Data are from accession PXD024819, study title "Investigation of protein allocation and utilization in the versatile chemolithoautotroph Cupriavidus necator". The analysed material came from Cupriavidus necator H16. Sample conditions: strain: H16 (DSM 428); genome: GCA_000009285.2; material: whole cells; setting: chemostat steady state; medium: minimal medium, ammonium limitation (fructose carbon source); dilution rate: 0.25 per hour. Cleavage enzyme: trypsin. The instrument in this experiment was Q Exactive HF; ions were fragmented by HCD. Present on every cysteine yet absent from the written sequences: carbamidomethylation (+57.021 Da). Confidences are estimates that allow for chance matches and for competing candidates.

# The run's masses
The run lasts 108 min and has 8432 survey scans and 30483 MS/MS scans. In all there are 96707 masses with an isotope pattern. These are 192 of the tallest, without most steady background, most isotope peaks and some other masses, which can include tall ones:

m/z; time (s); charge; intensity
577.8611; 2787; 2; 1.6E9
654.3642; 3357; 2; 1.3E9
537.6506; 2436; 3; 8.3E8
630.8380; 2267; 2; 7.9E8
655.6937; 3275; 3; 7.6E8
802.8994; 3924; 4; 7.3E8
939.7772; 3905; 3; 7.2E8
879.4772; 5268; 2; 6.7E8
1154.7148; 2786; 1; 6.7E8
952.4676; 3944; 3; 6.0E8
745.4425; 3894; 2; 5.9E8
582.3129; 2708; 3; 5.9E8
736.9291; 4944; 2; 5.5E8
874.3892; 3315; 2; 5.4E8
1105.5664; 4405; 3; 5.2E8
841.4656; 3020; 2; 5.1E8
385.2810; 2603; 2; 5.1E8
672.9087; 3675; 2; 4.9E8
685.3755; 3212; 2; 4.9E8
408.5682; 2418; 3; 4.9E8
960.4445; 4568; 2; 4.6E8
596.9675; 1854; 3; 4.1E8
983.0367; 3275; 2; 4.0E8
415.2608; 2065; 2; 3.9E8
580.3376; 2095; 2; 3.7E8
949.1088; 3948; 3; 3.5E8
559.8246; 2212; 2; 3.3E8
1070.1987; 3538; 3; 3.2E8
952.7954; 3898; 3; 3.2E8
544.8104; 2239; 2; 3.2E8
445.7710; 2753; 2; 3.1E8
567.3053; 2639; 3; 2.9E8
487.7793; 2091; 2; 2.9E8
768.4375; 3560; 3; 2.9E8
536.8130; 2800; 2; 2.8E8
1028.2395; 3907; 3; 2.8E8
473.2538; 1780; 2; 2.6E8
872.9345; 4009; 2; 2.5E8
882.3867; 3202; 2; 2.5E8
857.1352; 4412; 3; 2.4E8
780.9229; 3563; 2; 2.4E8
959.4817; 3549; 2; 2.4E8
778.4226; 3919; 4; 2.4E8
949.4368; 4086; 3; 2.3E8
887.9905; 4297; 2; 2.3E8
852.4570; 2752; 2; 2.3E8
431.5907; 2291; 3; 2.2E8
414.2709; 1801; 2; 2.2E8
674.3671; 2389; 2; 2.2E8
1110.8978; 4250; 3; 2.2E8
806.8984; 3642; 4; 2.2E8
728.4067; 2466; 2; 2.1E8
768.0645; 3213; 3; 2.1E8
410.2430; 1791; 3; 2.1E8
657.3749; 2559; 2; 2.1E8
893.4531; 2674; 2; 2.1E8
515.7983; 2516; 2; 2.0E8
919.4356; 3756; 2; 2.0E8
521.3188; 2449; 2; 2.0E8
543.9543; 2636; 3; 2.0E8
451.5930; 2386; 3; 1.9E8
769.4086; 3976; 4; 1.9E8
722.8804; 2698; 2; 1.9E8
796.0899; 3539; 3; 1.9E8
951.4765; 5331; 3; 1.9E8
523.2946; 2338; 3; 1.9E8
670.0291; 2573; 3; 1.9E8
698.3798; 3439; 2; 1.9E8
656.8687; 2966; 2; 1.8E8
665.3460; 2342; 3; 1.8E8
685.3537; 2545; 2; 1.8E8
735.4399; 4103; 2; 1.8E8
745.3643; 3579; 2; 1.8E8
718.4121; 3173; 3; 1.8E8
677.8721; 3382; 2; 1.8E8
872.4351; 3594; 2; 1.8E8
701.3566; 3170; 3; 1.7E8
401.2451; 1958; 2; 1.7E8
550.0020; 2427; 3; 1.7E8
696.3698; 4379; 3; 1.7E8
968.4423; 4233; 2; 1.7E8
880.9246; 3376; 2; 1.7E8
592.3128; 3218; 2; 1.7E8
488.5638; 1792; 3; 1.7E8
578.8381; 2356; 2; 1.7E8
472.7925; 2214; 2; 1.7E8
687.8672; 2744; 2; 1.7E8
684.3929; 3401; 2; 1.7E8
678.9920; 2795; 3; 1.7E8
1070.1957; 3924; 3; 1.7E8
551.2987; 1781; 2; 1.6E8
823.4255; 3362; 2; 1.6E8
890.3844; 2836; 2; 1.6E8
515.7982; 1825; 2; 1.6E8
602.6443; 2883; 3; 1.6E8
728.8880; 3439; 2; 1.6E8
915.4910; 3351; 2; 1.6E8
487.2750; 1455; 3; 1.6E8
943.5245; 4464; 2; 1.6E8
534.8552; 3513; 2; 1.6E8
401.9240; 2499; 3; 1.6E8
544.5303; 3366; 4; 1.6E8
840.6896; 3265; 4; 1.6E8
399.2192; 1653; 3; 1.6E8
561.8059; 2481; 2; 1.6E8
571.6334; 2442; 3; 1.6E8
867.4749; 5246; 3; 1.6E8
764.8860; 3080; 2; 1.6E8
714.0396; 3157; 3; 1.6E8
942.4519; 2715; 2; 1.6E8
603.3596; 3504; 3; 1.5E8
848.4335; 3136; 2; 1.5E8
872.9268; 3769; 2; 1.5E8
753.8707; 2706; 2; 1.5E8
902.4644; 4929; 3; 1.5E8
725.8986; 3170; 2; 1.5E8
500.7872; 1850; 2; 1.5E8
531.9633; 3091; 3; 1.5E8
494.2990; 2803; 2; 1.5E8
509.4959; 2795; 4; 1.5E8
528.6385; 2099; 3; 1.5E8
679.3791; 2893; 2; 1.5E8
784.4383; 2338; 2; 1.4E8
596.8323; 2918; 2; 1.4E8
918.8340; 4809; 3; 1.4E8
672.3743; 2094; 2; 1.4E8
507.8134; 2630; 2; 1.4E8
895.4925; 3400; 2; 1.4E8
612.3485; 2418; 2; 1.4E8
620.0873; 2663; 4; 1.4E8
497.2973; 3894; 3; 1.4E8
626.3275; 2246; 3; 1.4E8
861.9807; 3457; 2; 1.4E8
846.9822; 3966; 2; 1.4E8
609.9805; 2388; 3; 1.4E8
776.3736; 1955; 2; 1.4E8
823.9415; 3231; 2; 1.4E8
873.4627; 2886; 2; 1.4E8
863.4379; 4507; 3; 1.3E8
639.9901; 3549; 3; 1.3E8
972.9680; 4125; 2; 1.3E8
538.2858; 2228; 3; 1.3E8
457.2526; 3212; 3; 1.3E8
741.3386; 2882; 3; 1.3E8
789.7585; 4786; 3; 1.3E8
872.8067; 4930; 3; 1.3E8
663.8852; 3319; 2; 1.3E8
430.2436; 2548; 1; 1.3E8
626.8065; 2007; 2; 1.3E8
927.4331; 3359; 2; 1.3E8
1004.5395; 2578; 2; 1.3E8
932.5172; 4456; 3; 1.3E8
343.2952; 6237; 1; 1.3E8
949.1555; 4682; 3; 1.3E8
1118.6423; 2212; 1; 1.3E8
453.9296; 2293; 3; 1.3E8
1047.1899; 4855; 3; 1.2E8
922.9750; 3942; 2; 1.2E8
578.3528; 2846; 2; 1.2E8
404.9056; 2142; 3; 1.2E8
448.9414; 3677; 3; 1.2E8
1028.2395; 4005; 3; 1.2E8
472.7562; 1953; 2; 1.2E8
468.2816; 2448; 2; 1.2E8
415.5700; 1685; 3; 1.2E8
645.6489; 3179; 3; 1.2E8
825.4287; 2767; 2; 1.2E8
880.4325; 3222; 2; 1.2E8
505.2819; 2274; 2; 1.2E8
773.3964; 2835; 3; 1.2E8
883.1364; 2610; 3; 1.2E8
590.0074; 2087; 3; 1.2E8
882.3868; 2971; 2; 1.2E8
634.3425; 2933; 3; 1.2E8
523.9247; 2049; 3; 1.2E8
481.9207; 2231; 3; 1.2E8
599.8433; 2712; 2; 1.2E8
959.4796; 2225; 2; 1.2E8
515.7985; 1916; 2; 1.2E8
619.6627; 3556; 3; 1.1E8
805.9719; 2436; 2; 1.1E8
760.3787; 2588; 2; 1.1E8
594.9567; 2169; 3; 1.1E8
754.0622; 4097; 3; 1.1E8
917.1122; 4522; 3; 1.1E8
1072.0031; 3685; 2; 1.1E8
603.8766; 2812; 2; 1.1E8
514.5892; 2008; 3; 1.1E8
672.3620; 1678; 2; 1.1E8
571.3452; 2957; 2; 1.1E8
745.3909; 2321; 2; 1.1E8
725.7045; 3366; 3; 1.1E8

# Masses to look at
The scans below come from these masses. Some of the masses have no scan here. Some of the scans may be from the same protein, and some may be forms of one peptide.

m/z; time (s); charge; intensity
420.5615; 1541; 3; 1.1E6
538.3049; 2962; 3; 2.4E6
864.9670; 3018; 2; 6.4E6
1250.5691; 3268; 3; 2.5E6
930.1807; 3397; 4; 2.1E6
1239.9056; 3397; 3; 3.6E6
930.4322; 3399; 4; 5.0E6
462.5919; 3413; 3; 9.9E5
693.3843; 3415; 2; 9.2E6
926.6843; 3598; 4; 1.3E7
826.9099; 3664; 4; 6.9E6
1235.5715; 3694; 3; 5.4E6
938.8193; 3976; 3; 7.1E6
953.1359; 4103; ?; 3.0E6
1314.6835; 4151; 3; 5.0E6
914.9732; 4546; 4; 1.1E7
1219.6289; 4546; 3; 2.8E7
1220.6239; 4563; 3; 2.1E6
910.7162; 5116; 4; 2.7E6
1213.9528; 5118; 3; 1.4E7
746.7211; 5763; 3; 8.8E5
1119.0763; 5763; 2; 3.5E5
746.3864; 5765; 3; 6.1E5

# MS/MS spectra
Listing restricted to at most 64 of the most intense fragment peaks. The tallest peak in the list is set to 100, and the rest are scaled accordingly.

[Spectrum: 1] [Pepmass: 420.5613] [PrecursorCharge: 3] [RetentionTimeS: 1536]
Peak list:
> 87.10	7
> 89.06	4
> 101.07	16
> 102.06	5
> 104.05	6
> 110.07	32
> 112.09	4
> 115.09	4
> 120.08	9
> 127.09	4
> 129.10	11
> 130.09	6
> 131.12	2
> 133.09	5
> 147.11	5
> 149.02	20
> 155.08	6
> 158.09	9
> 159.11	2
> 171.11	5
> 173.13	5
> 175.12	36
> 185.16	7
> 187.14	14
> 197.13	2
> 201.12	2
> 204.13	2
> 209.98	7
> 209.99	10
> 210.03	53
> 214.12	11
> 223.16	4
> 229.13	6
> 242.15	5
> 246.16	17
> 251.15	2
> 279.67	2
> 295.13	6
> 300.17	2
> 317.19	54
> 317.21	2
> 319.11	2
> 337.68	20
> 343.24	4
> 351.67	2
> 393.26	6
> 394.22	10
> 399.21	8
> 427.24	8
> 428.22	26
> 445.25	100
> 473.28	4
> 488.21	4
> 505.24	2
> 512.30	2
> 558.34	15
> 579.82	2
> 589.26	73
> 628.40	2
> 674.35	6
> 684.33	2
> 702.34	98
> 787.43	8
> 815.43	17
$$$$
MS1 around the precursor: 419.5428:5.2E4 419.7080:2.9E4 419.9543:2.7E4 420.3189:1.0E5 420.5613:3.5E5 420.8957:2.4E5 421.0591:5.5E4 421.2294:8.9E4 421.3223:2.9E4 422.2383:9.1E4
Peak annotations:
m/z 175.12: y1
m/z 246.16: y2
m/z 317.19: y3
m/z 445.25: y4
m/z 558.34: y5
m/z 279.67: y5^2
m/z 579.82: y10^2
m/z 589.26: b5
m/z 295.13: b5^2
m/z 702.34: b6
m/z 351.67: b6^2
m/z 815.43: b7
m/z 158.09: y1-17
m/z 229.13: y2-17
m/z 300.17: y3-17
m/z 427.24: y4-18
m/z 428.22: y4-17
m/z 684.33: b6-18
m/z 399.21: b7-18^2
m/z 674.35: a6
m/z 787.43: a7
m/z 242.15: internal-LQ
m/z 488.21: internal-TRDD
m/z 101.07: imm Q
m/z 112.09: imm R-17
Putative IDs:
1. TTRDDLLQAAR (confidence 99%)
From: Rhodanese-like domain-containing protein (H16_A2336, Q0K989)

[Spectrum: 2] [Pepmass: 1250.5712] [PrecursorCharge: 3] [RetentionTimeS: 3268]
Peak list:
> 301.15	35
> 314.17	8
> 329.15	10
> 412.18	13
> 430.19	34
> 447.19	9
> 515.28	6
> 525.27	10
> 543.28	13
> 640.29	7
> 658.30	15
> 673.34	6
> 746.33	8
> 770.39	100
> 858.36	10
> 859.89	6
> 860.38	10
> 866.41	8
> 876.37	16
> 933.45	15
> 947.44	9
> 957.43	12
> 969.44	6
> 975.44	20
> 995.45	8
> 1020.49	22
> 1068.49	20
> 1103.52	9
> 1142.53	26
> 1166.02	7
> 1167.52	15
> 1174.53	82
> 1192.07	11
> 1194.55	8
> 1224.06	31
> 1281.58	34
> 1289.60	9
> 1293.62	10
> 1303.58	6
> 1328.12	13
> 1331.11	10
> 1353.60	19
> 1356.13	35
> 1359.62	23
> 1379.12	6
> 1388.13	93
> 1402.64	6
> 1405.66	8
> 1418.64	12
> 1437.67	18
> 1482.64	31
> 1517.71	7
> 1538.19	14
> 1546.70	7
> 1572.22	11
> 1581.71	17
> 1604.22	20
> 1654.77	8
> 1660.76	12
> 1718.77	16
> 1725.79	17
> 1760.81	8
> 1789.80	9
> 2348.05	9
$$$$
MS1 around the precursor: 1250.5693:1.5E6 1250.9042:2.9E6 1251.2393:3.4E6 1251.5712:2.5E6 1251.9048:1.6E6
Peak annotations:
m/z 673.34: y7
m/z 770.39: y8
m/z 933.45: y9
m/z 1020.49: y10
m/z 1167.52: y11
m/z 1353.60: y12
m/z 1482.64: y13
m/z 1581.71: y14
m/z 1718.77: y15
m/z 859.89: y15^2
m/z 1789.80: y16
m/z 1068.49: y19^2
m/z 2348.05: y21
m/z 1174.53: y21^2
m/z 1224.06: y22^2
m/z 1281.58: y23^2
m/z 1331.11: y24^2
m/z 1359.62: y25^2
m/z 1388.13: y26^2
m/z 1437.67: y27^2
m/z 1546.70: y28^2
m/z 1604.22: y29^2
m/z 1660.76: y30^2
m/z 1760.81: y32^2
m/z 301.15: b3
m/z 430.19: b4
m/z 543.28: b5
m/z 658.30: b6
m/z 876.37: b7
m/z 975.44: b8
m/z 1303.58: b12
m/z 1402.64: b13
m/z 1103.52: y11-64
m/z 1289.60: y12-64
m/z 1418.64: y13-64
m/z 1517.71: y14-64
m/z 1654.77: y15-64
m/z 1142.53: y21-64^2
m/z 1166.02: y21-17^2
m/z 1192.07: y22-64^2
m/z 1356.13: y26-64^2
m/z 1379.12: y26-18^2
m/z 1405.66: y27-64^2
m/z 1538.19: y28-17^2
m/z 1572.22: y29-64^2
m/z 412.18: b4-18
m/z 525.27: b5-18
m/z 640.29: b6-18
m/z 858.36: b7-18
m/z 957.43: b8-18
m/z 515.28: a5
m/z 947.44: a8
m/z 314.17: internal-AEL
m/z 329.15: internal-QAE
m/z 447.19: internal-LDW[+31.9898]
m/z 860.38: y15^2 13C
Putative IDs:
1. TQAELDW[+31.9898]VGGVDVPDAQFAHVEWM[+15.9949]SYPGGAQNAR (confidence 90%)
From: Rhodanese-like domain-containing protein (H16_A2336, Q0K989)

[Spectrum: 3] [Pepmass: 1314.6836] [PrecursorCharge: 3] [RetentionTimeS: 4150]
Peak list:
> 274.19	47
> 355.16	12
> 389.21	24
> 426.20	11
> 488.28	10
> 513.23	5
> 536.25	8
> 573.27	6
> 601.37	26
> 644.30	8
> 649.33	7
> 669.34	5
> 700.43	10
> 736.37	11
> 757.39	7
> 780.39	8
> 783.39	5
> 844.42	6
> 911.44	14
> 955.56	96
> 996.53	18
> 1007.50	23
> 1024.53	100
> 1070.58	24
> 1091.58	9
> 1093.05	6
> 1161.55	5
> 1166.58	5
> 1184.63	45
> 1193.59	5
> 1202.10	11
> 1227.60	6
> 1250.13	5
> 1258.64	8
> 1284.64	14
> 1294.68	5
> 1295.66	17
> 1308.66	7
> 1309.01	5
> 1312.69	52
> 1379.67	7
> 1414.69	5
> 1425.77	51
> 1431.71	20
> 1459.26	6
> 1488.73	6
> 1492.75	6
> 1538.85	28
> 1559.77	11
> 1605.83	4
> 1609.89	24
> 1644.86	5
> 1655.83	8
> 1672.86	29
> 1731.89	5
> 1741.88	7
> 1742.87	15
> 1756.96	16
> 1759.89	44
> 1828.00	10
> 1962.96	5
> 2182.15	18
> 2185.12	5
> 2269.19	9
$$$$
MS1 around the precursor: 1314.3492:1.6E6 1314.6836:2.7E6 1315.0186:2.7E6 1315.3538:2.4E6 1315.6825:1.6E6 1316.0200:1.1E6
Peak annotations:
m/z 274.19: y2
m/z 389.21: y3
m/z 488.28: y4
m/z 601.37: y5
m/z 700.43: y6
m/z 955.56: y9
m/z 1070.58: y10
m/z 1184.63: y11
m/z 1312.69: y12
m/z 1425.77: y13
m/z 1538.85: y14
m/z 1609.89: y15
m/z 1756.96: y16
m/z 1828.00: y17
m/z 2182.15: y20
m/z 1091.58: y20^2
m/z 2269.19: y21
m/z 1459.26: y27^2
m/z 669.34: b5
m/z 783.39: b6
m/z 911.44: b7
m/z 1024.53: b8
m/z 1284.64: b10
m/z 1431.71: b11
m/z 1488.73: b12
m/z 1559.77: b13
m/z 780.39: b13^2
m/z 1672.86: b14
m/z 1759.89: b15
m/z 1093.05: b19^2
m/z 1166.58: b20^2
m/z 1202.10: b21^2
m/z 1258.64: b22^2
m/z 1294.68: y12-18
m/z 1295.66: y12-17
m/z 1007.50: b8-17
m/z 1414.69: b11-17
m/z 1655.83: b14-17
m/z 1741.88: b15-18
m/z 1742.87: b15-17
m/z 1193.59: b21-17^2
m/z 1250.13: b22-17^2
m/z 996.53: a8
m/z 1644.86: a14
m/z 1731.89: a15
m/z 355.16: internal-PQE
m/z 426.20: internal-PQEA
m/z 536.25: internal-PYFGA
m/z 573.27: internal-PQEAF
m/z 644.30: internal-PQEAFA
m/z 649.33: internal-PYFGAL
Putative IDs:
1. QRQQQNQLPYFGALSPQEAFALLQNDPSAVLVDVR with an M+1 precursor (confidence 99%)
From: Rhodanese-like domain-containing protein (H16_A2336, Q0K989)

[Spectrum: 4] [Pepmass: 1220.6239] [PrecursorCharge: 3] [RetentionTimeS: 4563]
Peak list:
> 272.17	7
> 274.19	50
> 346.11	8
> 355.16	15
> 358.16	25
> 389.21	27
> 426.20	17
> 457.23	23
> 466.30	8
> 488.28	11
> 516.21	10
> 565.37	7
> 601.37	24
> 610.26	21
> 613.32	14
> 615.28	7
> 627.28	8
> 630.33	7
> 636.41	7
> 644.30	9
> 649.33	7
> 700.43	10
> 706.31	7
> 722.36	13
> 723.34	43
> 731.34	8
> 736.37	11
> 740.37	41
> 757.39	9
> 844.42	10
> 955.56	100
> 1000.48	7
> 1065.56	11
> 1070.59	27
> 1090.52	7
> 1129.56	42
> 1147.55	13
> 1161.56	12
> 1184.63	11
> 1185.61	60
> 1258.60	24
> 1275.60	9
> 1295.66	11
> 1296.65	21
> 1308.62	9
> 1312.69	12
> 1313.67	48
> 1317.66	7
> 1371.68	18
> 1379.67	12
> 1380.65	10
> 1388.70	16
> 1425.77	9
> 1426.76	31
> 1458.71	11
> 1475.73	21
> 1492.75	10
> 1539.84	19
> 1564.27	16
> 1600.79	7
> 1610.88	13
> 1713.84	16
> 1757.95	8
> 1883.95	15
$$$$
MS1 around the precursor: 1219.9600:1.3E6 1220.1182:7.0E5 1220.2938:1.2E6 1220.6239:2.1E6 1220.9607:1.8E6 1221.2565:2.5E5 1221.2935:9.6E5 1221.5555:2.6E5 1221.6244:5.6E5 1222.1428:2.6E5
Peak annotations:
m/z 274.19: y2
m/z 389.21: y3
m/z 488.28: y4
m/z 601.37: y5
m/z 700.43: y6
m/z 955.56: y9
m/z 1070.59: y10
m/z 1185.61: y11
m/z 1313.67: y12
m/z 1426.76: y13
m/z 1539.84: y14
m/z 1610.88: y15
m/z 1757.95: y16
m/z 627.28: b5
m/z 740.37: b6
m/z 1000.48: b8
m/z 1147.55: b9
m/z 1275.60: b11
m/z 1388.70: b12
m/z 1475.73: b13
m/z 1295.66: y12-18
m/z 1296.65: y12-17
m/z 610.26: b5-17
m/z 722.36: b6-18
m/z 723.34: b6-17
m/z 1458.71: b13-17
m/z 355.16: internal-PQE
m/z 426.20: internal-PQEA
m/z 644.30: internal-PQEAFA
m/z 649.33: internal-PYFGAL
Putative IDs:
1. QQQNQLPYFGALSPQEAFALLQN[+0.9840]DPSAVLVDVR with an M+2 precursor (confidence 90%)
From: Rhodanese-like domain-containing protein (H16_A2336, Q0K989)

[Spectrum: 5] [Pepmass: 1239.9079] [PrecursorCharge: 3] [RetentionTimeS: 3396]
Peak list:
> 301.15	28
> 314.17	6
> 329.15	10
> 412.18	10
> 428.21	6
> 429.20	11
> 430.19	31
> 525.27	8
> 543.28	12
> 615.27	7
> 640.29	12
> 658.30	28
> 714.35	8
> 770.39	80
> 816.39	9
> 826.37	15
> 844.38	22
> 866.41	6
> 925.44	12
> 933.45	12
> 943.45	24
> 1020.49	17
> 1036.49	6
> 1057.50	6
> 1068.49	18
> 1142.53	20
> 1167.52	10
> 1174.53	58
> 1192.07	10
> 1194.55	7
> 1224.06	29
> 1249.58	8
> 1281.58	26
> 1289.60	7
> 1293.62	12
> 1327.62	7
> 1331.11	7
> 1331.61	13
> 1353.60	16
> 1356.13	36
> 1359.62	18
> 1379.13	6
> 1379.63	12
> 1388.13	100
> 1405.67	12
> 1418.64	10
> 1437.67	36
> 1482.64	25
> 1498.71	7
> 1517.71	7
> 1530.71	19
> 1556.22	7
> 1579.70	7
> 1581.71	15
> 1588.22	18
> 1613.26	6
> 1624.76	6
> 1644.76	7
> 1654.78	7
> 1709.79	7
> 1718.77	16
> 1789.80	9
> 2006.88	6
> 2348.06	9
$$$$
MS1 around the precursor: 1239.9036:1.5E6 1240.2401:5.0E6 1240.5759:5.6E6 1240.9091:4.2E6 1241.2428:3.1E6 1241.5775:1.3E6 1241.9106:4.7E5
Compared with scan 2, this peptide measures about 31.99 Da lighter. The peaks in common include scan 2's y21, y21^2, y22^2, y23^2, y24^2, y25^2, y26^2 and y27^2. Shifted by that mass, divided by the ion's charge: that scan's b7 to 844.38, b8 to 943.45, y28^2 to 1530.71, y29^2 to 1588.22, y30^2 to 1644.76.
Peak annotations:
m/z 770.39: y8
m/z 933.45: y9
m/z 1020.49: y10
m/z 1167.52: y11
m/z 1353.60: y12
m/z 1482.64: y13
m/z 1581.71: y14
m/z 1718.77: y15
m/z 1789.80: y16
m/z 1068.49: y19^2
m/z 2348.06: y21
m/z 1174.53: y21^2
m/z 1224.06: y22^2
m/z 1281.58: y23^2
m/z 1331.11: y24^2
m/z 1359.62: y25^2
m/z 1388.13: y26^2
m/z 1437.67: y27^2
m/z 1530.71: y28^2
m/z 1588.22: y29^2
m/z 1644.76: y30^2
m/z 301.15: b3
m/z 430.19: b4
m/z 543.28: b5
m/z 658.30: b6
m/z 844.38: b7
m/z 943.45: b8
m/z 1057.50: b10
m/z 1289.60: y12-64
m/z 1418.64: y13-64
m/z 1517.71: y14-64
m/z 1654.78: y15-64
m/z 1036.49: y19-64^2
m/z 1142.53: y21-64^2
m/z 1192.07: y22-64^2
m/z 1249.58: y23-64^2
m/z 1327.62: y25-64^2
m/z 1356.13: y26-64^2
m/z 1379.13: y26-18^2
m/z 1379.63: y26-17^2
m/z 1405.67: y27-64^2
m/z 1498.71: y28-64^2
m/z 1556.22: y29-64^2
m/z 1579.70: y29-17^2
m/z 412.18: b4-18
m/z 525.27: b5-18
m/z 640.29: b6-18
m/z 826.37: b7-18
m/z 925.44: b8-18
m/z 816.39: a7
m/z 314.17: internal-AEL
m/z 329.15: internal-QAE
m/z 429.20: internal-AELD
m/z 1331.61: y24^2 13C
Putative IDs:
1. TQAELDWVGGVDVPDAQFAHVEWM[+15.9949]SYPGGAQNAR (confidence 99%)
From: Rhodanese-like domain-containing protein (H16_A2336, Q0K989)

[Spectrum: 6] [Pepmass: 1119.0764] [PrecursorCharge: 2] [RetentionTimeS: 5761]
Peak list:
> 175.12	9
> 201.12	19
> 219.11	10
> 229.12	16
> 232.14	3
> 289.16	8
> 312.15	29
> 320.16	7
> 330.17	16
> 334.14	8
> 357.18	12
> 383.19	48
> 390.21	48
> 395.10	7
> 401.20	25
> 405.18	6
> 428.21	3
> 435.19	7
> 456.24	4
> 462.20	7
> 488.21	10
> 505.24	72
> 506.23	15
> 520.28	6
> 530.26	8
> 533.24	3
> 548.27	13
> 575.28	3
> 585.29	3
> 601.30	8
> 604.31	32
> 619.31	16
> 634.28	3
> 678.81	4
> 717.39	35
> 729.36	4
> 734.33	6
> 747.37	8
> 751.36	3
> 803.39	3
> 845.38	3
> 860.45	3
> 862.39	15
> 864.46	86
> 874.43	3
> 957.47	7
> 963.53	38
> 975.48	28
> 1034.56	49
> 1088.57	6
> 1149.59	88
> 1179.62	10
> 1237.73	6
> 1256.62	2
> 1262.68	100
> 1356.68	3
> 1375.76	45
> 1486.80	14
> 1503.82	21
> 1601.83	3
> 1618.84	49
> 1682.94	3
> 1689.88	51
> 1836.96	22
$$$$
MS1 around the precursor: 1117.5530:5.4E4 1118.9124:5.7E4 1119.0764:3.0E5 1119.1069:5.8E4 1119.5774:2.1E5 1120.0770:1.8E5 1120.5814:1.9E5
Peak annotations:
m/z 175.12: y1
m/z 232.14: y2
m/z 289.16: y3
m/z 390.21: y4
m/z 505.24: y5
m/z 604.31: y6
m/z 717.39: y7
m/z 864.46: y8
m/z 963.53: y9
m/z 1034.56: y10
m/z 1149.59: y11
m/z 1262.68: y12
m/z 1375.76: y13
m/z 1503.82: y14
m/z 1618.84: y15
m/z 1689.88: y16
m/z 1836.96: y17
m/z 229.12: b2
m/z 330.17: b3
m/z 401.20: b4
m/z 548.27: b5
m/z 619.31: b6
m/z 734.33: b7
m/z 862.39: b8
m/z 975.48: b9
m/z 1088.57: b10
m/z 488.21: y5-17
m/z 1486.80: y14-17
m/z 1601.83: y15-17
m/z 312.15: b3-18
m/z 383.19: b4-18
m/z 530.26: b5-18
m/z 601.30: b6-18
m/z 957.47: b9-18
m/z 1256.62: b12-18
m/z 1356.68: b13-17
m/z 201.12: a2
m/z 520.28: a5
m/z 219.11: internal-AF
m/z 320.16: internal-TAF
m/z 334.14: internal-FAD
m/z 357.18: internal-DQL
m/z 405.18: internal-AFAD
m/z 428.21: internal-ADQL
m/z 462.20: internal-FADQ
Putative IDs:
1. DITAFADQLLDAVFLVDTGGR (confidence 99%)
From: Helix-turn-helix transcriptional regulator (H16_B0962, Q0K2M1)

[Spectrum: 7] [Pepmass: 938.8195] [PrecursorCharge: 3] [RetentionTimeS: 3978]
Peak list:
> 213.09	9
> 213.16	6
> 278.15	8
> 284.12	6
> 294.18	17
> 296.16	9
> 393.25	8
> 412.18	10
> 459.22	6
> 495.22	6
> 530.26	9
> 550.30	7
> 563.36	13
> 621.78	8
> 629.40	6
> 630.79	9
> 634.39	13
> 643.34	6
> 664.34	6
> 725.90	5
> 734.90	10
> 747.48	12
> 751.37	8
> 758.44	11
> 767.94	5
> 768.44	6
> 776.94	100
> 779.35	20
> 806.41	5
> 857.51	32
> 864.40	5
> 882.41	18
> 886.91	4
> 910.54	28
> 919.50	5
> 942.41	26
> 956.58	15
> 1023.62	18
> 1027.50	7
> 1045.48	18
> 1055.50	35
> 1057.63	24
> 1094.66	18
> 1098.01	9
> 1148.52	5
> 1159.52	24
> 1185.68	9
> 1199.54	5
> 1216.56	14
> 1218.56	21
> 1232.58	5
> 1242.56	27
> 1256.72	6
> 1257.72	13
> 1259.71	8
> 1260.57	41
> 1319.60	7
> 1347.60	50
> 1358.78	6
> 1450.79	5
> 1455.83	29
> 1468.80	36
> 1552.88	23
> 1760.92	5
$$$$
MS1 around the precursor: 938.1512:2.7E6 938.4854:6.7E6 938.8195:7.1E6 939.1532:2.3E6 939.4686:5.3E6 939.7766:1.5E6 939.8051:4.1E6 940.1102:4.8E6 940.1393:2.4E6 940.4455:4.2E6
Peak annotations: none made
Putative IDs: unassigned
Several fragments fit a peptide of similar m/z: RAYSWDYIYEPDAQTVVEELLVR, charge 3, m/z 939.14; its peaks: y5 629.40, y6 758.44, b6 779.35, y7 857.51, b7 942.41, y8 956.58, b8 1055.50, y9 1057.63, y10 1185.68, b9 1218.56, y11 1256.72, b10 1347.60, y13 1468.80

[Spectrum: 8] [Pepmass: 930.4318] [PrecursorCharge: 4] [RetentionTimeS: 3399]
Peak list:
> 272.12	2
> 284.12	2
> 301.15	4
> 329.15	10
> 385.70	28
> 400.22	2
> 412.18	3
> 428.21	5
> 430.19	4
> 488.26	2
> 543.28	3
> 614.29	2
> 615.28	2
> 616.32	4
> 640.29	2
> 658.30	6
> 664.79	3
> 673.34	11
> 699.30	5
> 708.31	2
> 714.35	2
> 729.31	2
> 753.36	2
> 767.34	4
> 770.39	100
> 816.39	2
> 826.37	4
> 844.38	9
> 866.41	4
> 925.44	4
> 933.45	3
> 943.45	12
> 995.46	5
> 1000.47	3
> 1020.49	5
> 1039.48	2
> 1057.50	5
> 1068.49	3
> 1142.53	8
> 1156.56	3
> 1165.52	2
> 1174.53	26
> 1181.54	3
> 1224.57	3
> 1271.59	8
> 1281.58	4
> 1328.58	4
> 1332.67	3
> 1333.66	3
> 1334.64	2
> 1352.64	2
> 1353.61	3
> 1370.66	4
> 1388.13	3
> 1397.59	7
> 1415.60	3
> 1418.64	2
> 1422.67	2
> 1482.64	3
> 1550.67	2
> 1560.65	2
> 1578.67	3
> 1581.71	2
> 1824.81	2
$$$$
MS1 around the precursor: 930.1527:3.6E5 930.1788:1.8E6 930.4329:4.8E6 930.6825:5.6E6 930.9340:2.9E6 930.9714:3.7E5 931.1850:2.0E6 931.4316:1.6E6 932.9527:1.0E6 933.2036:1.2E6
Peak annotations:
m/z 488.26: y4
m/z 616.32: y6
m/z 673.34: y7
m/z 770.39: y8
m/z 385.70: y8^2
m/z 933.45: y9
m/z 1020.49: y10
m/z 1482.64: y13
m/z 1581.71: y14
m/z 1068.49: y19^2
m/z 1174.53: y21^2
m/z 1281.58: y23^2
m/z 1388.13: y26^2
m/z 301.15: b3
m/z 430.19: b4
m/z 543.28: b5
m/z 658.30: b6
m/z 844.38: b7
m/z 943.45: b8
m/z 1000.47: b9
m/z 1057.50: b10
m/z 1156.56: b11
m/z 1271.59: b12
m/z 1370.66: b13
m/z 753.36: y8-17
m/z 1418.64: y13-64
m/z 1142.53: y21-64^2
m/z 1165.52: y21-18^2
m/z 284.12: b3-17
m/z 412.18: b4-18
m/z 640.29: b6-18
m/z 826.37: b7-18
m/z 925.44: b8-18
m/z 1039.48: b10-18
m/z 1352.64: b13-18
m/z 816.39: a7
m/z 272.12: internal-GVD
m/z 329.15: internal-QAE
Putative IDs:
1. TQAELDWVGGVDVPDAQFAHVEWM[+15.9949]SYPGGAQNAR with an M+1 precursor (confidence 98%)
From: Rhodanese-like domain-containing protein (H16_A2336, Q0K989)

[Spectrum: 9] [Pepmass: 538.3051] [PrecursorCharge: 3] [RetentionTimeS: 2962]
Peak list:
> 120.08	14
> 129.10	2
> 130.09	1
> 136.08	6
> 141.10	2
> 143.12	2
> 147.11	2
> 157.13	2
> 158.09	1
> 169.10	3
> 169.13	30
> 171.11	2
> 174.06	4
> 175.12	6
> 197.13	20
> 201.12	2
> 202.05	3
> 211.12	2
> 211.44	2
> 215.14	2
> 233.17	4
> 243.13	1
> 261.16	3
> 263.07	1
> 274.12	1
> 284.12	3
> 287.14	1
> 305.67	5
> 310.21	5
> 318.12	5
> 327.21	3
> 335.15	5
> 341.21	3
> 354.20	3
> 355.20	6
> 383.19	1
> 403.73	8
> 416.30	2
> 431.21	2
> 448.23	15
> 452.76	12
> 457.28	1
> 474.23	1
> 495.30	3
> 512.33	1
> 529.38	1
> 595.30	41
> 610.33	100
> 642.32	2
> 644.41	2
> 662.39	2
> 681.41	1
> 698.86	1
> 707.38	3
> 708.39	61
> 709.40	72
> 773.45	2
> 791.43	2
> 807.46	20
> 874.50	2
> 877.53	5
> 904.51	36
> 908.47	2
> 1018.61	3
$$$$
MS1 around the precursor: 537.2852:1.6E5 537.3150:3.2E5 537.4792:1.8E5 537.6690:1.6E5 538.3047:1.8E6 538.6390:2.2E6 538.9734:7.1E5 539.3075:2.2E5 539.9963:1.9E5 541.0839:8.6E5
Peak annotations:
m/z 175.12: y1
m/z 335.15: y2
m/z 448.23: y3
m/z 595.30: y4
m/z 708.39: y5
m/z 807.46: y6
m/z 904.51: y7
m/z 452.76: y7^2
m/z 327.21: b3
m/z 495.30: b5
m/z 610.33: b6
m/z 305.67: b6^2
m/z 709.40: b7
m/z 355.20: b7^2
m/z 403.73: b8^2
m/z 1018.61: b10
m/z 158.09: y1-17
m/z 318.12: y2-17
m/z 431.21: y3-17
m/z 211.12: b2-17
m/z 681.41: a7
m/z 141.10: internal-PA-28
m/z 169.10: internal-PA
m/z 169.13: internal-VP-28
m/z 197.13: internal-VP
m/z 233.17: internal-LF-28
m/z 261.16: internal-LF
m/z 274.12: internal-LC
m/z 284.12: internal-PAD
m/z 310.21: internal-PVL
m/z 383.19: internal-VPAD
m/z 457.28: internal-PVLF
m/z 120.08: imm F
Putative IDs:
1. ARVPADVPVLFLCR (confidence 99%)
From: Rhodanese-like domain-containing protein (H16_A2336, Q0K989)

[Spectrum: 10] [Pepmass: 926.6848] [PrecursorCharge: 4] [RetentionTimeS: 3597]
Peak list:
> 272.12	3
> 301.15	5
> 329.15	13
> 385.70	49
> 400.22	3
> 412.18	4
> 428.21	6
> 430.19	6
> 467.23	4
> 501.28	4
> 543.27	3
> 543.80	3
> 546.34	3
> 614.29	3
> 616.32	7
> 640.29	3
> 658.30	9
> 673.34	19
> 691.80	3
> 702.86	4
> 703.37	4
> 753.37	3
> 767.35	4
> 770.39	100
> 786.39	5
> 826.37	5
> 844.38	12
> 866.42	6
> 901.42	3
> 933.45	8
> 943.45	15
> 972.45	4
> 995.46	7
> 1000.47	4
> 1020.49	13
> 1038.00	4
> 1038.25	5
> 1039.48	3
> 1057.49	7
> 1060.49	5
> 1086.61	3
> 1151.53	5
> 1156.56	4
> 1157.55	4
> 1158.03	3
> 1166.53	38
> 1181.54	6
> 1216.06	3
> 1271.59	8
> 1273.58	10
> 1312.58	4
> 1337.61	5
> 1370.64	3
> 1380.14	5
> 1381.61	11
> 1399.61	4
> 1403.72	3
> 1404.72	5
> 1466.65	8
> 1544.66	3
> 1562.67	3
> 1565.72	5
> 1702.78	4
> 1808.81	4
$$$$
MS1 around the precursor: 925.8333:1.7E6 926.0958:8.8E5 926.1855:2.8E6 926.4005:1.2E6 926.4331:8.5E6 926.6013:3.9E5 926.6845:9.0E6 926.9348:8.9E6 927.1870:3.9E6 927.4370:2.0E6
Peak annotations:
m/z 616.32: y6
m/z 673.34: y7
m/z 770.39: y8
m/z 385.70: y8^2
m/z 933.45: y9
m/z 467.23: y9^2
m/z 1020.49: y10
m/z 1151.53: y11
m/z 1337.61: y12
m/z 1466.65: y13
m/z 1565.72: y14
m/z 1702.78: y15
m/z 1060.49: y19^2
m/z 1166.53: y21^2
m/z 1216.06: y22^2
m/z 1273.58: y23^2
m/z 901.42: y25^3
m/z 1380.14: y26^2
m/z 301.15: b3
m/z 430.19: b4
m/z 658.30: b6
m/z 844.38: b7
m/z 943.45: b8
m/z 1000.47: b9
m/z 1057.49: b10
m/z 1156.56: b11
m/z 1271.59: b12
m/z 753.37: y8-17
m/z 1158.03: y21-17^2
m/z 412.18: b4-18
m/z 640.29: b6-18
m/z 826.37: b7-18
m/z 1039.48: b10-18
m/z 272.12: internal-GVD
m/z 329.15: internal-QAE
Putative IDs:
1. TQAELDWVGGVDVPDAQFAHVEWMSYPGGAQNAR with an M+2 precursor (confidence 99%)
From: Rhodanese-like domain-containing protein (H16_A2336, Q0K989)

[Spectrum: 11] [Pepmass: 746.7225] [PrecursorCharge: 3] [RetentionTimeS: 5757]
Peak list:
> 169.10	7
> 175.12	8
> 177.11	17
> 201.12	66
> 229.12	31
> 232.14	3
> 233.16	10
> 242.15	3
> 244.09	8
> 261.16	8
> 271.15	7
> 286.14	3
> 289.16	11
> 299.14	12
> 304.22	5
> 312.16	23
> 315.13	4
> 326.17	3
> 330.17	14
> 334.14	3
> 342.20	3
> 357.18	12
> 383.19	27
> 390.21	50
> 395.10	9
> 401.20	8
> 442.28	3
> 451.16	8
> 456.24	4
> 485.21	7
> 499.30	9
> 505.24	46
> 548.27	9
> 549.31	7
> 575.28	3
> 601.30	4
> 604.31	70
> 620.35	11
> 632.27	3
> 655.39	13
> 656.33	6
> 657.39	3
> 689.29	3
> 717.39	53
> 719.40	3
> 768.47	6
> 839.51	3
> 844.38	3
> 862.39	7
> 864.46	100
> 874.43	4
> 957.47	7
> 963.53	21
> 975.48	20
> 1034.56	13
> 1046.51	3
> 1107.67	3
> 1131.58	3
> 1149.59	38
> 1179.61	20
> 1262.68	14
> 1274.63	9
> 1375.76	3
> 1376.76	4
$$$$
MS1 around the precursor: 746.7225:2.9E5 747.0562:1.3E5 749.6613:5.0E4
Peak annotations:
m/z 175.12: y1
m/z 232.14: y2
m/z 289.16: y3
m/z 390.21: y4
m/z 505.24: y5
m/z 604.31: y6
m/z 717.39: y7
m/z 864.46: y8
m/z 963.53: y9
m/z 1034.56: y10
m/z 1149.59: y11
m/z 1262.68: y12
m/z 1375.76: y13
m/z 229.12: b2
m/z 330.17: b3
m/z 401.20: b4
m/z 548.27: b5
m/z 862.39: b8
m/z 975.48: b9
m/z 1274.63: b12
m/z 1131.58: y11-18
m/z 312.16: b3-18
m/z 383.19: b4-18
m/z 601.30: b6-18
m/z 844.38: b8-18
m/z 957.47: b9-18
m/z 201.12: a2
m/z 233.16: internal-FL-28
m/z 242.15: internal-QL
m/z 244.09: internal-DQ
m/z 261.16: internal-FL
m/z 286.14: internal-DAV
m/z 315.13: internal-ADQ
m/z 334.14: internal-FAD
m/z 342.20: internal-LLD
m/z 357.18: internal-DQL
m/z 1376.76: y13 13C
Putative IDs:
1. DITAFADQLLDAVFLVDTGGR with an M+1 precursor (confidence 99%)
From: Helix-turn-helix transcriptional regulator (H16_B0962, Q0K2M1)

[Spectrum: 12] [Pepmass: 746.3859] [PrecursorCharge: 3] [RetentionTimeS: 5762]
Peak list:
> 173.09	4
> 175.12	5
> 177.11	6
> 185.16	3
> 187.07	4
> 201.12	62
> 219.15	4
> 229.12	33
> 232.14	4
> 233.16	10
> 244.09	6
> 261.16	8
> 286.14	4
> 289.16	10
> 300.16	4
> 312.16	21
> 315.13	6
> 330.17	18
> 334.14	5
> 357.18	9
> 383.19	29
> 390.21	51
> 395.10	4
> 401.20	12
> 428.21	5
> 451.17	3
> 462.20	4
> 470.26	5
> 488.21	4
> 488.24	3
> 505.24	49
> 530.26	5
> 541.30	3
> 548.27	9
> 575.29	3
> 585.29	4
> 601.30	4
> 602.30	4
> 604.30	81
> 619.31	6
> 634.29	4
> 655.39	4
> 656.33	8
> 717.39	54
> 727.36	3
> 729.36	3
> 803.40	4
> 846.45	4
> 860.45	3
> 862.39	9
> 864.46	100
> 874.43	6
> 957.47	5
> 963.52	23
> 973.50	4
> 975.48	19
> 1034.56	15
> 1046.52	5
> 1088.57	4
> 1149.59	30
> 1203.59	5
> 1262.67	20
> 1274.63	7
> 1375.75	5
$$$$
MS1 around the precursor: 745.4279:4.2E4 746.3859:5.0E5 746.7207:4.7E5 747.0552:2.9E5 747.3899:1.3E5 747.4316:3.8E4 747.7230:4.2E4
Same neutral mass as scan 6, at another charge and at about the same time. The peaks in common include that scan's y6, y7, y8, y9, y10, y11, y12 and y13.
Peak annotations:
m/z 175.12: y1
m/z 232.14: y2
m/z 289.16: y3
m/z 390.21: y4
m/z 505.24: y5
m/z 604.30: y6
m/z 717.39: y7
m/z 864.46: y8
m/z 963.52: y9
m/z 1034.56: y10
m/z 1149.59: y11
m/z 1262.67: y12
m/z 1375.75: y13
m/z 229.12: b2
m/z 330.17: b3
m/z 401.20: b4
m/z 548.27: b5
m/z 619.31: b6
m/z 862.39: b8
m/z 975.48: b9
m/z 1088.57: b10
m/z 1203.59: b11
m/z 1274.63: b12
m/z 488.21: y5-17
m/z 846.45: y8-18
m/z 312.16: b3-18
m/z 383.19: b4-18
m/z 530.26: b5-18
m/z 601.30: b6-18
m/z 957.47: b9-18
m/z 201.12: a2
m/z 173.09: internal-TA
m/z 187.07: internal-AD
m/z 233.16: internal-FL-28
m/z 244.09: internal-DQ
m/z 261.16: internal-FL
m/z 286.14: internal-DAV
m/z 300.16: internal-LDA
m/z 315.13: internal-ADQ
m/z 334.14: internal-FAD
m/z 357.18: internal-DQL
m/z 428.21: internal-ADQL
m/z 462.20: internal-FADQ
m/z 470.26: internal-DQLL
Putative IDs:
1. DITAFADQLLDAVFLVDTGGR (confidence 99%)
From: Helix-turn-helix transcriptional regulator (H16_B0962, Q0K2M1)

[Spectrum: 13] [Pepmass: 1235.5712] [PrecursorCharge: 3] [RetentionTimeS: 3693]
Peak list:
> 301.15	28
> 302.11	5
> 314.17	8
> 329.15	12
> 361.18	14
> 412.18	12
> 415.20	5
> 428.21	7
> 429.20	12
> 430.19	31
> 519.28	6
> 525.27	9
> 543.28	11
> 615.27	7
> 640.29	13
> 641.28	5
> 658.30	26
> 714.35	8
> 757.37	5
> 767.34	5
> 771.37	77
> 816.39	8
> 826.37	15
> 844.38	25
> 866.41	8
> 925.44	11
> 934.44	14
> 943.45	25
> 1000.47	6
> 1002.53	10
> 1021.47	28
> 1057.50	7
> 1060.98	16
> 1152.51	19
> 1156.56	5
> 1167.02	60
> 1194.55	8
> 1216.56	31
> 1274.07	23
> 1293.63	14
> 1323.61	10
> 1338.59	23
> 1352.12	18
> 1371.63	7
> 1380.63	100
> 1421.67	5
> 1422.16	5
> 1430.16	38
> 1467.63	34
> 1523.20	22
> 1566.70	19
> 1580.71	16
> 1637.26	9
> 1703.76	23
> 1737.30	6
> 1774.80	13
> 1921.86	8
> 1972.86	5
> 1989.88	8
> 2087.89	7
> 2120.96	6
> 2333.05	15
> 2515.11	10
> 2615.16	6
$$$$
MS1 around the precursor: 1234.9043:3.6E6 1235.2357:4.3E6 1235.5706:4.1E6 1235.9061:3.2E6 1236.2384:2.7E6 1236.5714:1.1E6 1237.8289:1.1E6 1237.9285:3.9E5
Peak annotations:
m/z 361.18: y3
m/z 771.37: y8
m/z 934.44: y9
m/z 1021.47: y10
m/z 1152.51: y11
m/z 1338.59: y12
m/z 1467.63: y13
m/z 1566.70: y14
m/z 1703.76: y15
m/z 1774.80: y16
m/z 1921.86: y17
m/z 2120.96: y19
m/z 1060.98: y19^2
m/z 2333.05: y21
m/z 1167.02: y21^2
m/z 1216.56: y22^2
m/z 1274.07: y23^2
m/z 1323.61: y24^2
m/z 1352.12: y25^2
m/z 1380.63: y26^2
m/z 1430.16: y27^2
m/z 1523.20: y28^2
m/z 1580.71: y29^2
m/z 1637.26: y30^2
m/z 1737.30: y32^2
m/z 301.15: b3
m/z 430.19: b4
m/z 543.28: b5
m/z 658.30: b6
m/z 844.38: b7
m/z 943.45: b8
m/z 1000.47: b9
m/z 1057.50: b10
m/z 1156.56: b11
m/z 1371.63: y26-18^2
m/z 412.18: b4-18
m/z 525.27: b5-18
m/z 640.29: b6-18
m/z 826.37: b7-18
m/z 925.44: b8-18
m/z 816.39: a7
m/z 302.11: internal-DW
m/z 314.17: internal-AEL
m/z 329.15: internal-QAE
m/z 415.20: internal-LDW
m/z 429.20: internal-AELD
Putative IDs:
1. TQAELDWVGGVDVPDAQFAHVEWMSYPGGAQN[+0.9840]AR with an M+2 precursor (confidence 85%)
2. another sequence or form (confidence 15%)
From: Rhodanese-like domain-containing protein (H16_A2336, Q0K989)

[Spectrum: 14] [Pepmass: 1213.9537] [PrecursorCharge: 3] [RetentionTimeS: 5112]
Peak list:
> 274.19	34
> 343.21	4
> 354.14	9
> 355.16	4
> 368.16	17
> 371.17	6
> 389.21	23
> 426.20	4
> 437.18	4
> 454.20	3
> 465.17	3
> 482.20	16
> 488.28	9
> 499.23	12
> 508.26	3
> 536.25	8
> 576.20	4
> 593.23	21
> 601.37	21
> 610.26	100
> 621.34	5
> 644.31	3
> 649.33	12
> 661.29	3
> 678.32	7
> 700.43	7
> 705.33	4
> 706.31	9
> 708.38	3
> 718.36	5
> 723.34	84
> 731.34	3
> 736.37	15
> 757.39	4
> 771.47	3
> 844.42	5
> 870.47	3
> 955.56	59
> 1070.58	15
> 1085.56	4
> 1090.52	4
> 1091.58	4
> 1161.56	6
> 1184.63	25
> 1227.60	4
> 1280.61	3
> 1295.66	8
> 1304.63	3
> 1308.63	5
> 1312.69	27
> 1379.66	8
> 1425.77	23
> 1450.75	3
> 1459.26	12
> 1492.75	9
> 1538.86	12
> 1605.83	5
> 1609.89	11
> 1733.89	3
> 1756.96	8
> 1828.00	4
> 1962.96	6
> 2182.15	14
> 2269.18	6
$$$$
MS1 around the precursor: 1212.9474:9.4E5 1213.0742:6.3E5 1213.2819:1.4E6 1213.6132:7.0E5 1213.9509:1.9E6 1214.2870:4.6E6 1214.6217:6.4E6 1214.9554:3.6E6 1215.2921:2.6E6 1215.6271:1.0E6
Peak annotations:
m/z 274.19: y2
m/z 389.21: y3
m/z 488.28: y4
m/z 601.37: y5
m/z 700.43: y6
m/z 771.47: y7
m/z 955.56: y9
m/z 1070.58: y10
m/z 1184.63: y11
m/z 1312.69: y12
m/z 1425.77: y13
m/z 1538.86: y14
m/z 1609.89: y15
m/z 1756.96: y16
m/z 1828.00: y17
m/z 2182.15: y20
m/z 1091.58: y20^2
m/z 2269.18: y21
m/z 1459.26: y27^2
m/z 368.16: b3
m/z 482.20: b4
m/z 610.26: b5
m/z 723.34: b6
m/z 1295.66: y12-17
m/z 870.47: y16-17^2
m/z 1450.75: y27-17^2
m/z 465.17: b4-17
m/z 593.23: b5-17
m/z 705.33: b6-18
m/z 706.31: b6-17
m/z 454.20: a4
m/z 355.16: internal-PQE
m/z 371.17: internal-QQN
m/z 426.20: internal-PQEA
m/z 499.23: internal-QQNQ
m/z 536.25: internal-PYFGA
m/z 644.31: internal-PQEAFA
m/z 649.33: internal-PYFGAL
Putative IDs:
1. [-17.0265]-QQQNQLPYFGALSPQEAFALLQNDPSAVLVDVR (confidence 99%)
From: Rhodanese-like domain-containing protein (H16_A2336, Q0K989)

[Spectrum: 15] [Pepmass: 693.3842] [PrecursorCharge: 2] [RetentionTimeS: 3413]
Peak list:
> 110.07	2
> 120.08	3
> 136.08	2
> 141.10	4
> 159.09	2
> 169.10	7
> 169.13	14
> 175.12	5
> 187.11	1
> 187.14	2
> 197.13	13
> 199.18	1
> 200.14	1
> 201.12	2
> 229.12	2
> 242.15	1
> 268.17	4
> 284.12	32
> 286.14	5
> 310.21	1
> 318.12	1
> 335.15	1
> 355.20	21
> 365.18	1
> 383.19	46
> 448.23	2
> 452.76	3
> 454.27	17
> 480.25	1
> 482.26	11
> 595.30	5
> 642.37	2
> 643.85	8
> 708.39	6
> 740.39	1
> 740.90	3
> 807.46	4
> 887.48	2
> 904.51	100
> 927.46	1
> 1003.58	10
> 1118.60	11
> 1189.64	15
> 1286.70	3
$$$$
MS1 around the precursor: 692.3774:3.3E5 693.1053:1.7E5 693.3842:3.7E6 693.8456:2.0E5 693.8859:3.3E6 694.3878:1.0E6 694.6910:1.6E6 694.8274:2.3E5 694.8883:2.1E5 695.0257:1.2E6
Compared with scan 9, this peptide measures about 227.14 Da lighter. Shared peaks include that scan's y1, y2, y3, y4, y5, y6, y7 and y7^2. Shifted by that mass: scan 9's b5 to 268.17 (b3 here), b6 to 383.19 (b4 here), b7 to 482.26 (b5 here).
Peak annotations:
m/z 175.12: y1
m/z 335.15: y2
m/z 448.23: y3
m/z 595.30: y4
m/z 708.39: y5
m/z 807.46: y6
m/z 904.51: y7
m/z 452.76: y7^2
m/z 1003.58: y8
m/z 1118.60: y9
m/z 1189.64: y10
m/z 1286.70: y11
m/z 643.85: y11^2
m/z 197.13: b2
m/z 268.17: b3
m/z 383.19: b4
m/z 482.26: b5
m/z 318.12: y2-17
m/z 887.48: y7-17
m/z 365.18: b4-18
m/z 169.13: a2
m/z 355.20: a4
m/z 454.27: a5
m/z 141.10: internal-PA-28
m/z 169.10: internal-PA
m/z 284.12: internal-PAD
m/z 286.14: internal-ADV
m/z 310.21: internal-PVL
m/z 480.25: internal-PADVP
m/z 120.08: imm F
Putative IDs:
1. VPADVPVLFLCR (confidence 99%)
From: Rhodanese-like domain-containing protein (H16_A2336, Q0K989)

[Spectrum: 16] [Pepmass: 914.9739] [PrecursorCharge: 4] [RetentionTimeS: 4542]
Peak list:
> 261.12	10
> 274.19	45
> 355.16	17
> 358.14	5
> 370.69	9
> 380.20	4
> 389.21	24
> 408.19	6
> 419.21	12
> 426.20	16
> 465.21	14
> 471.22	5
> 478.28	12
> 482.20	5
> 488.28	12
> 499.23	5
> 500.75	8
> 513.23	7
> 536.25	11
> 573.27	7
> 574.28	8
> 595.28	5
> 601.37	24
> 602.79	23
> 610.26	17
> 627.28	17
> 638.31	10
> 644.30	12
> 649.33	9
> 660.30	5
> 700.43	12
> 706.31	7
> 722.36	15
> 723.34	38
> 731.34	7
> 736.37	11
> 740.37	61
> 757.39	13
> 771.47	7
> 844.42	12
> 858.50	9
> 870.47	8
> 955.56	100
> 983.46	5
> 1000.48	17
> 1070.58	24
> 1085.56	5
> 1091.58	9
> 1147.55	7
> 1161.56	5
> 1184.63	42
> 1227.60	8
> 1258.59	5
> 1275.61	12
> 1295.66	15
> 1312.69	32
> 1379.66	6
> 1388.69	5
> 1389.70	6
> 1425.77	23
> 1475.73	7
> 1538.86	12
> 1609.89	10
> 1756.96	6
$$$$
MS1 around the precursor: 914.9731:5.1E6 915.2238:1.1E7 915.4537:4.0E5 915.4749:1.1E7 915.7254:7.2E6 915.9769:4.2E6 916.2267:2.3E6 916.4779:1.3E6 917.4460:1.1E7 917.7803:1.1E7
Compared with scan 14, this peptide measures about 17.03 Da heavier. Recurring here: that scan's y10, y11, y12, y13, y14, y15, y16 and y20^2. Moved by the same mass: that scan's b4 to 499.23, b5 to 627.28, b6 to 740.37.
Peak annotations:
m/z 274.19: y2
m/z 389.21: y3
m/z 488.28: y4
m/z 601.37: y5
m/z 700.43: y6
m/z 771.47: y7
m/z 858.50: y8
m/z 955.56: y9
m/z 478.28: y9^2
m/z 1070.58: y10
m/z 1184.63: y11
m/z 1312.69: y12
m/z 1425.77: y13
m/z 1538.86: y14
m/z 1609.89: y15
m/z 1756.96: y16
m/z 1091.58: y20^2
m/z 499.23: b4
m/z 627.28: b5
m/z 740.37: b6
m/z 1000.48: b8
m/z 1147.55: b9
m/z 1275.61: b11
m/z 1388.69: b12
m/z 1475.73: b13
m/z 1295.66: y12-17
m/z 870.47: y16-17^2
m/z 482.20: b4-17
m/z 610.26: b5-17
m/z 722.36: b6-18
m/z 723.34: b6-17
m/z 983.46: b8-17
m/z 1258.59: b11-17
m/z 261.12: internal-PY
m/z 355.16: internal-PQE
m/z 358.14: internal-QND
m/z 408.19: internal-PYF
m/z 426.20: internal-PQEA
m/z 465.21: internal-PYFG
m/z 471.22: internal-LQND
m/z 536.25: internal-PYFGA
m/z 573.27: internal-PQEAF
m/z 644.30: internal-PQEAFA
m/z 649.33: internal-PYFGAL
m/z 1389.70: b12 13C
Putative IDs:
1. QQQNQLPYFGALSPQEAFALLQNDPSAVLVDVR (confidence 99%)
From: Rhodanese-like domain-containing protein (H16_A2336, Q0K989)

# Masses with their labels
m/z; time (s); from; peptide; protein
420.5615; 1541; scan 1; TTRDDLLQAAR; Rhodanese-like domain-containing protein (Q0K989)
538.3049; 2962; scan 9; ARVPADVPVLFLCR; Rhodanese-like domain-containing protein (Q0K989)
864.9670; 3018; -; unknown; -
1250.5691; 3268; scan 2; TQAELDW[+31.9898]VGGVDVPDAQFAHVEWM[+15.9949]SYPGGAQNAR; Rhodanese-like domain-containing protein (Q0K989)
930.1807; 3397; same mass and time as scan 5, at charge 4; TQAELDWVGGVDVPDAQFAHVEWM[+15.9949]SYPGGAQNAR; Rhodanese-like domain-containing protein (Q0K989)
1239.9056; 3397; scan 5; TQAELDWVGGVDVPDAQFAHVEWM[+15.9949]SYPGGAQNAR; Rhodanese-like domain-containing protein (Q0K989)
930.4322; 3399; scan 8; TQAELDWVGGVDVPDAQFAHVEWM[+15.9949]SYPGGAQNAR with an M+1 precursor; Rhodanese-like domain-containing protein (Q0K989)
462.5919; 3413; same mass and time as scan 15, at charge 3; VPADVPVLFLCR; Rhodanese-like domain-containing protein (Q0K989)
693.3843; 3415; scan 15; VPADVPVLFLCR; Rhodanese-like domain-containing protein (Q0K989)
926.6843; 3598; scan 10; TQAELDWVGGVDVPDAQFAHVEWMSYPGGAQNAR with an M+2 precursor; Rhodanese-like domain-containing protein (Q0K989)
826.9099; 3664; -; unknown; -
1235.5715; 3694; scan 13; TQAELDWVGGVDVPDAQFAHVEWMSYPGGAQN[+0.9840]AR with an M+2 precursor; Rhodanese-like domain-containing protein (Q0K989)
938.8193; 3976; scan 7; unknown; -
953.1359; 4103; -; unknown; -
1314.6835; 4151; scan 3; QRQQQNQLPYFGALSPQEAFALLQNDPSAVLVDVR with an M+1 precursor; Rhodanese-like domain-containing protein (Q0K989)
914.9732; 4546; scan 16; QQQNQLPYFGALSPQEAFALLQNDPSAVLVDVR; Rhodanese-like domain-containing protein (Q0K989)
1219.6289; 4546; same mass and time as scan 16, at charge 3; QQQNQLPYFGALSPQEAFALLQNDPSAVLVDVR; Rhodanese-like domain-containing protein (Q0K989)
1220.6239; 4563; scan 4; QQQNQLPYFGALSPQEAFALLQN[+0.9840]DPSAVLVDVR with an M+2 precursor; Rhodanese-like domain-containing protein (Q0K989)
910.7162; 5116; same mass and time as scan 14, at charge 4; [-17.0265]-QQQNQLPYFGALSPQEAFALLQNDPSAVLVDVR; Rhodanese-like domain-containing protein (Q0K989)
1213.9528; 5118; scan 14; [-17.0265]-QQQNQLPYFGALSPQEAFALLQNDPSAVLVDVR; Rhodanese-like domain-containing protein (Q0K989)
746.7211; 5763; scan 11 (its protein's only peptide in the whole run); DITAFADQLLDAVFLVDTGGR with an M+1 precursor; Helix-turn-helix transcriptional regulator (Q0K2M1) (rests on one peptide)
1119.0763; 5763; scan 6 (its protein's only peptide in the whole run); DITAFADQLLDAVFLVDTGGR; Helix-turn-helix transcriptional regulator (Q0K2M1) (rests on one peptide)
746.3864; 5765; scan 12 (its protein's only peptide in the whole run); DITAFADQLLDAVFLVDTGGR; Helix-turn-helix transcriptional regulator (Q0K2M1) (rests on one peptide)

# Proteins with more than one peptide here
- Scans 1, 2, 3, 4, 5, 8, 9, 10, 13, 14, 15 and 16: 6 peptides of Rhodanese-like domain-containing protein (H16_A2336, Q0K989). These scans cover residues 2-81 and 88-101 of its 154 residues.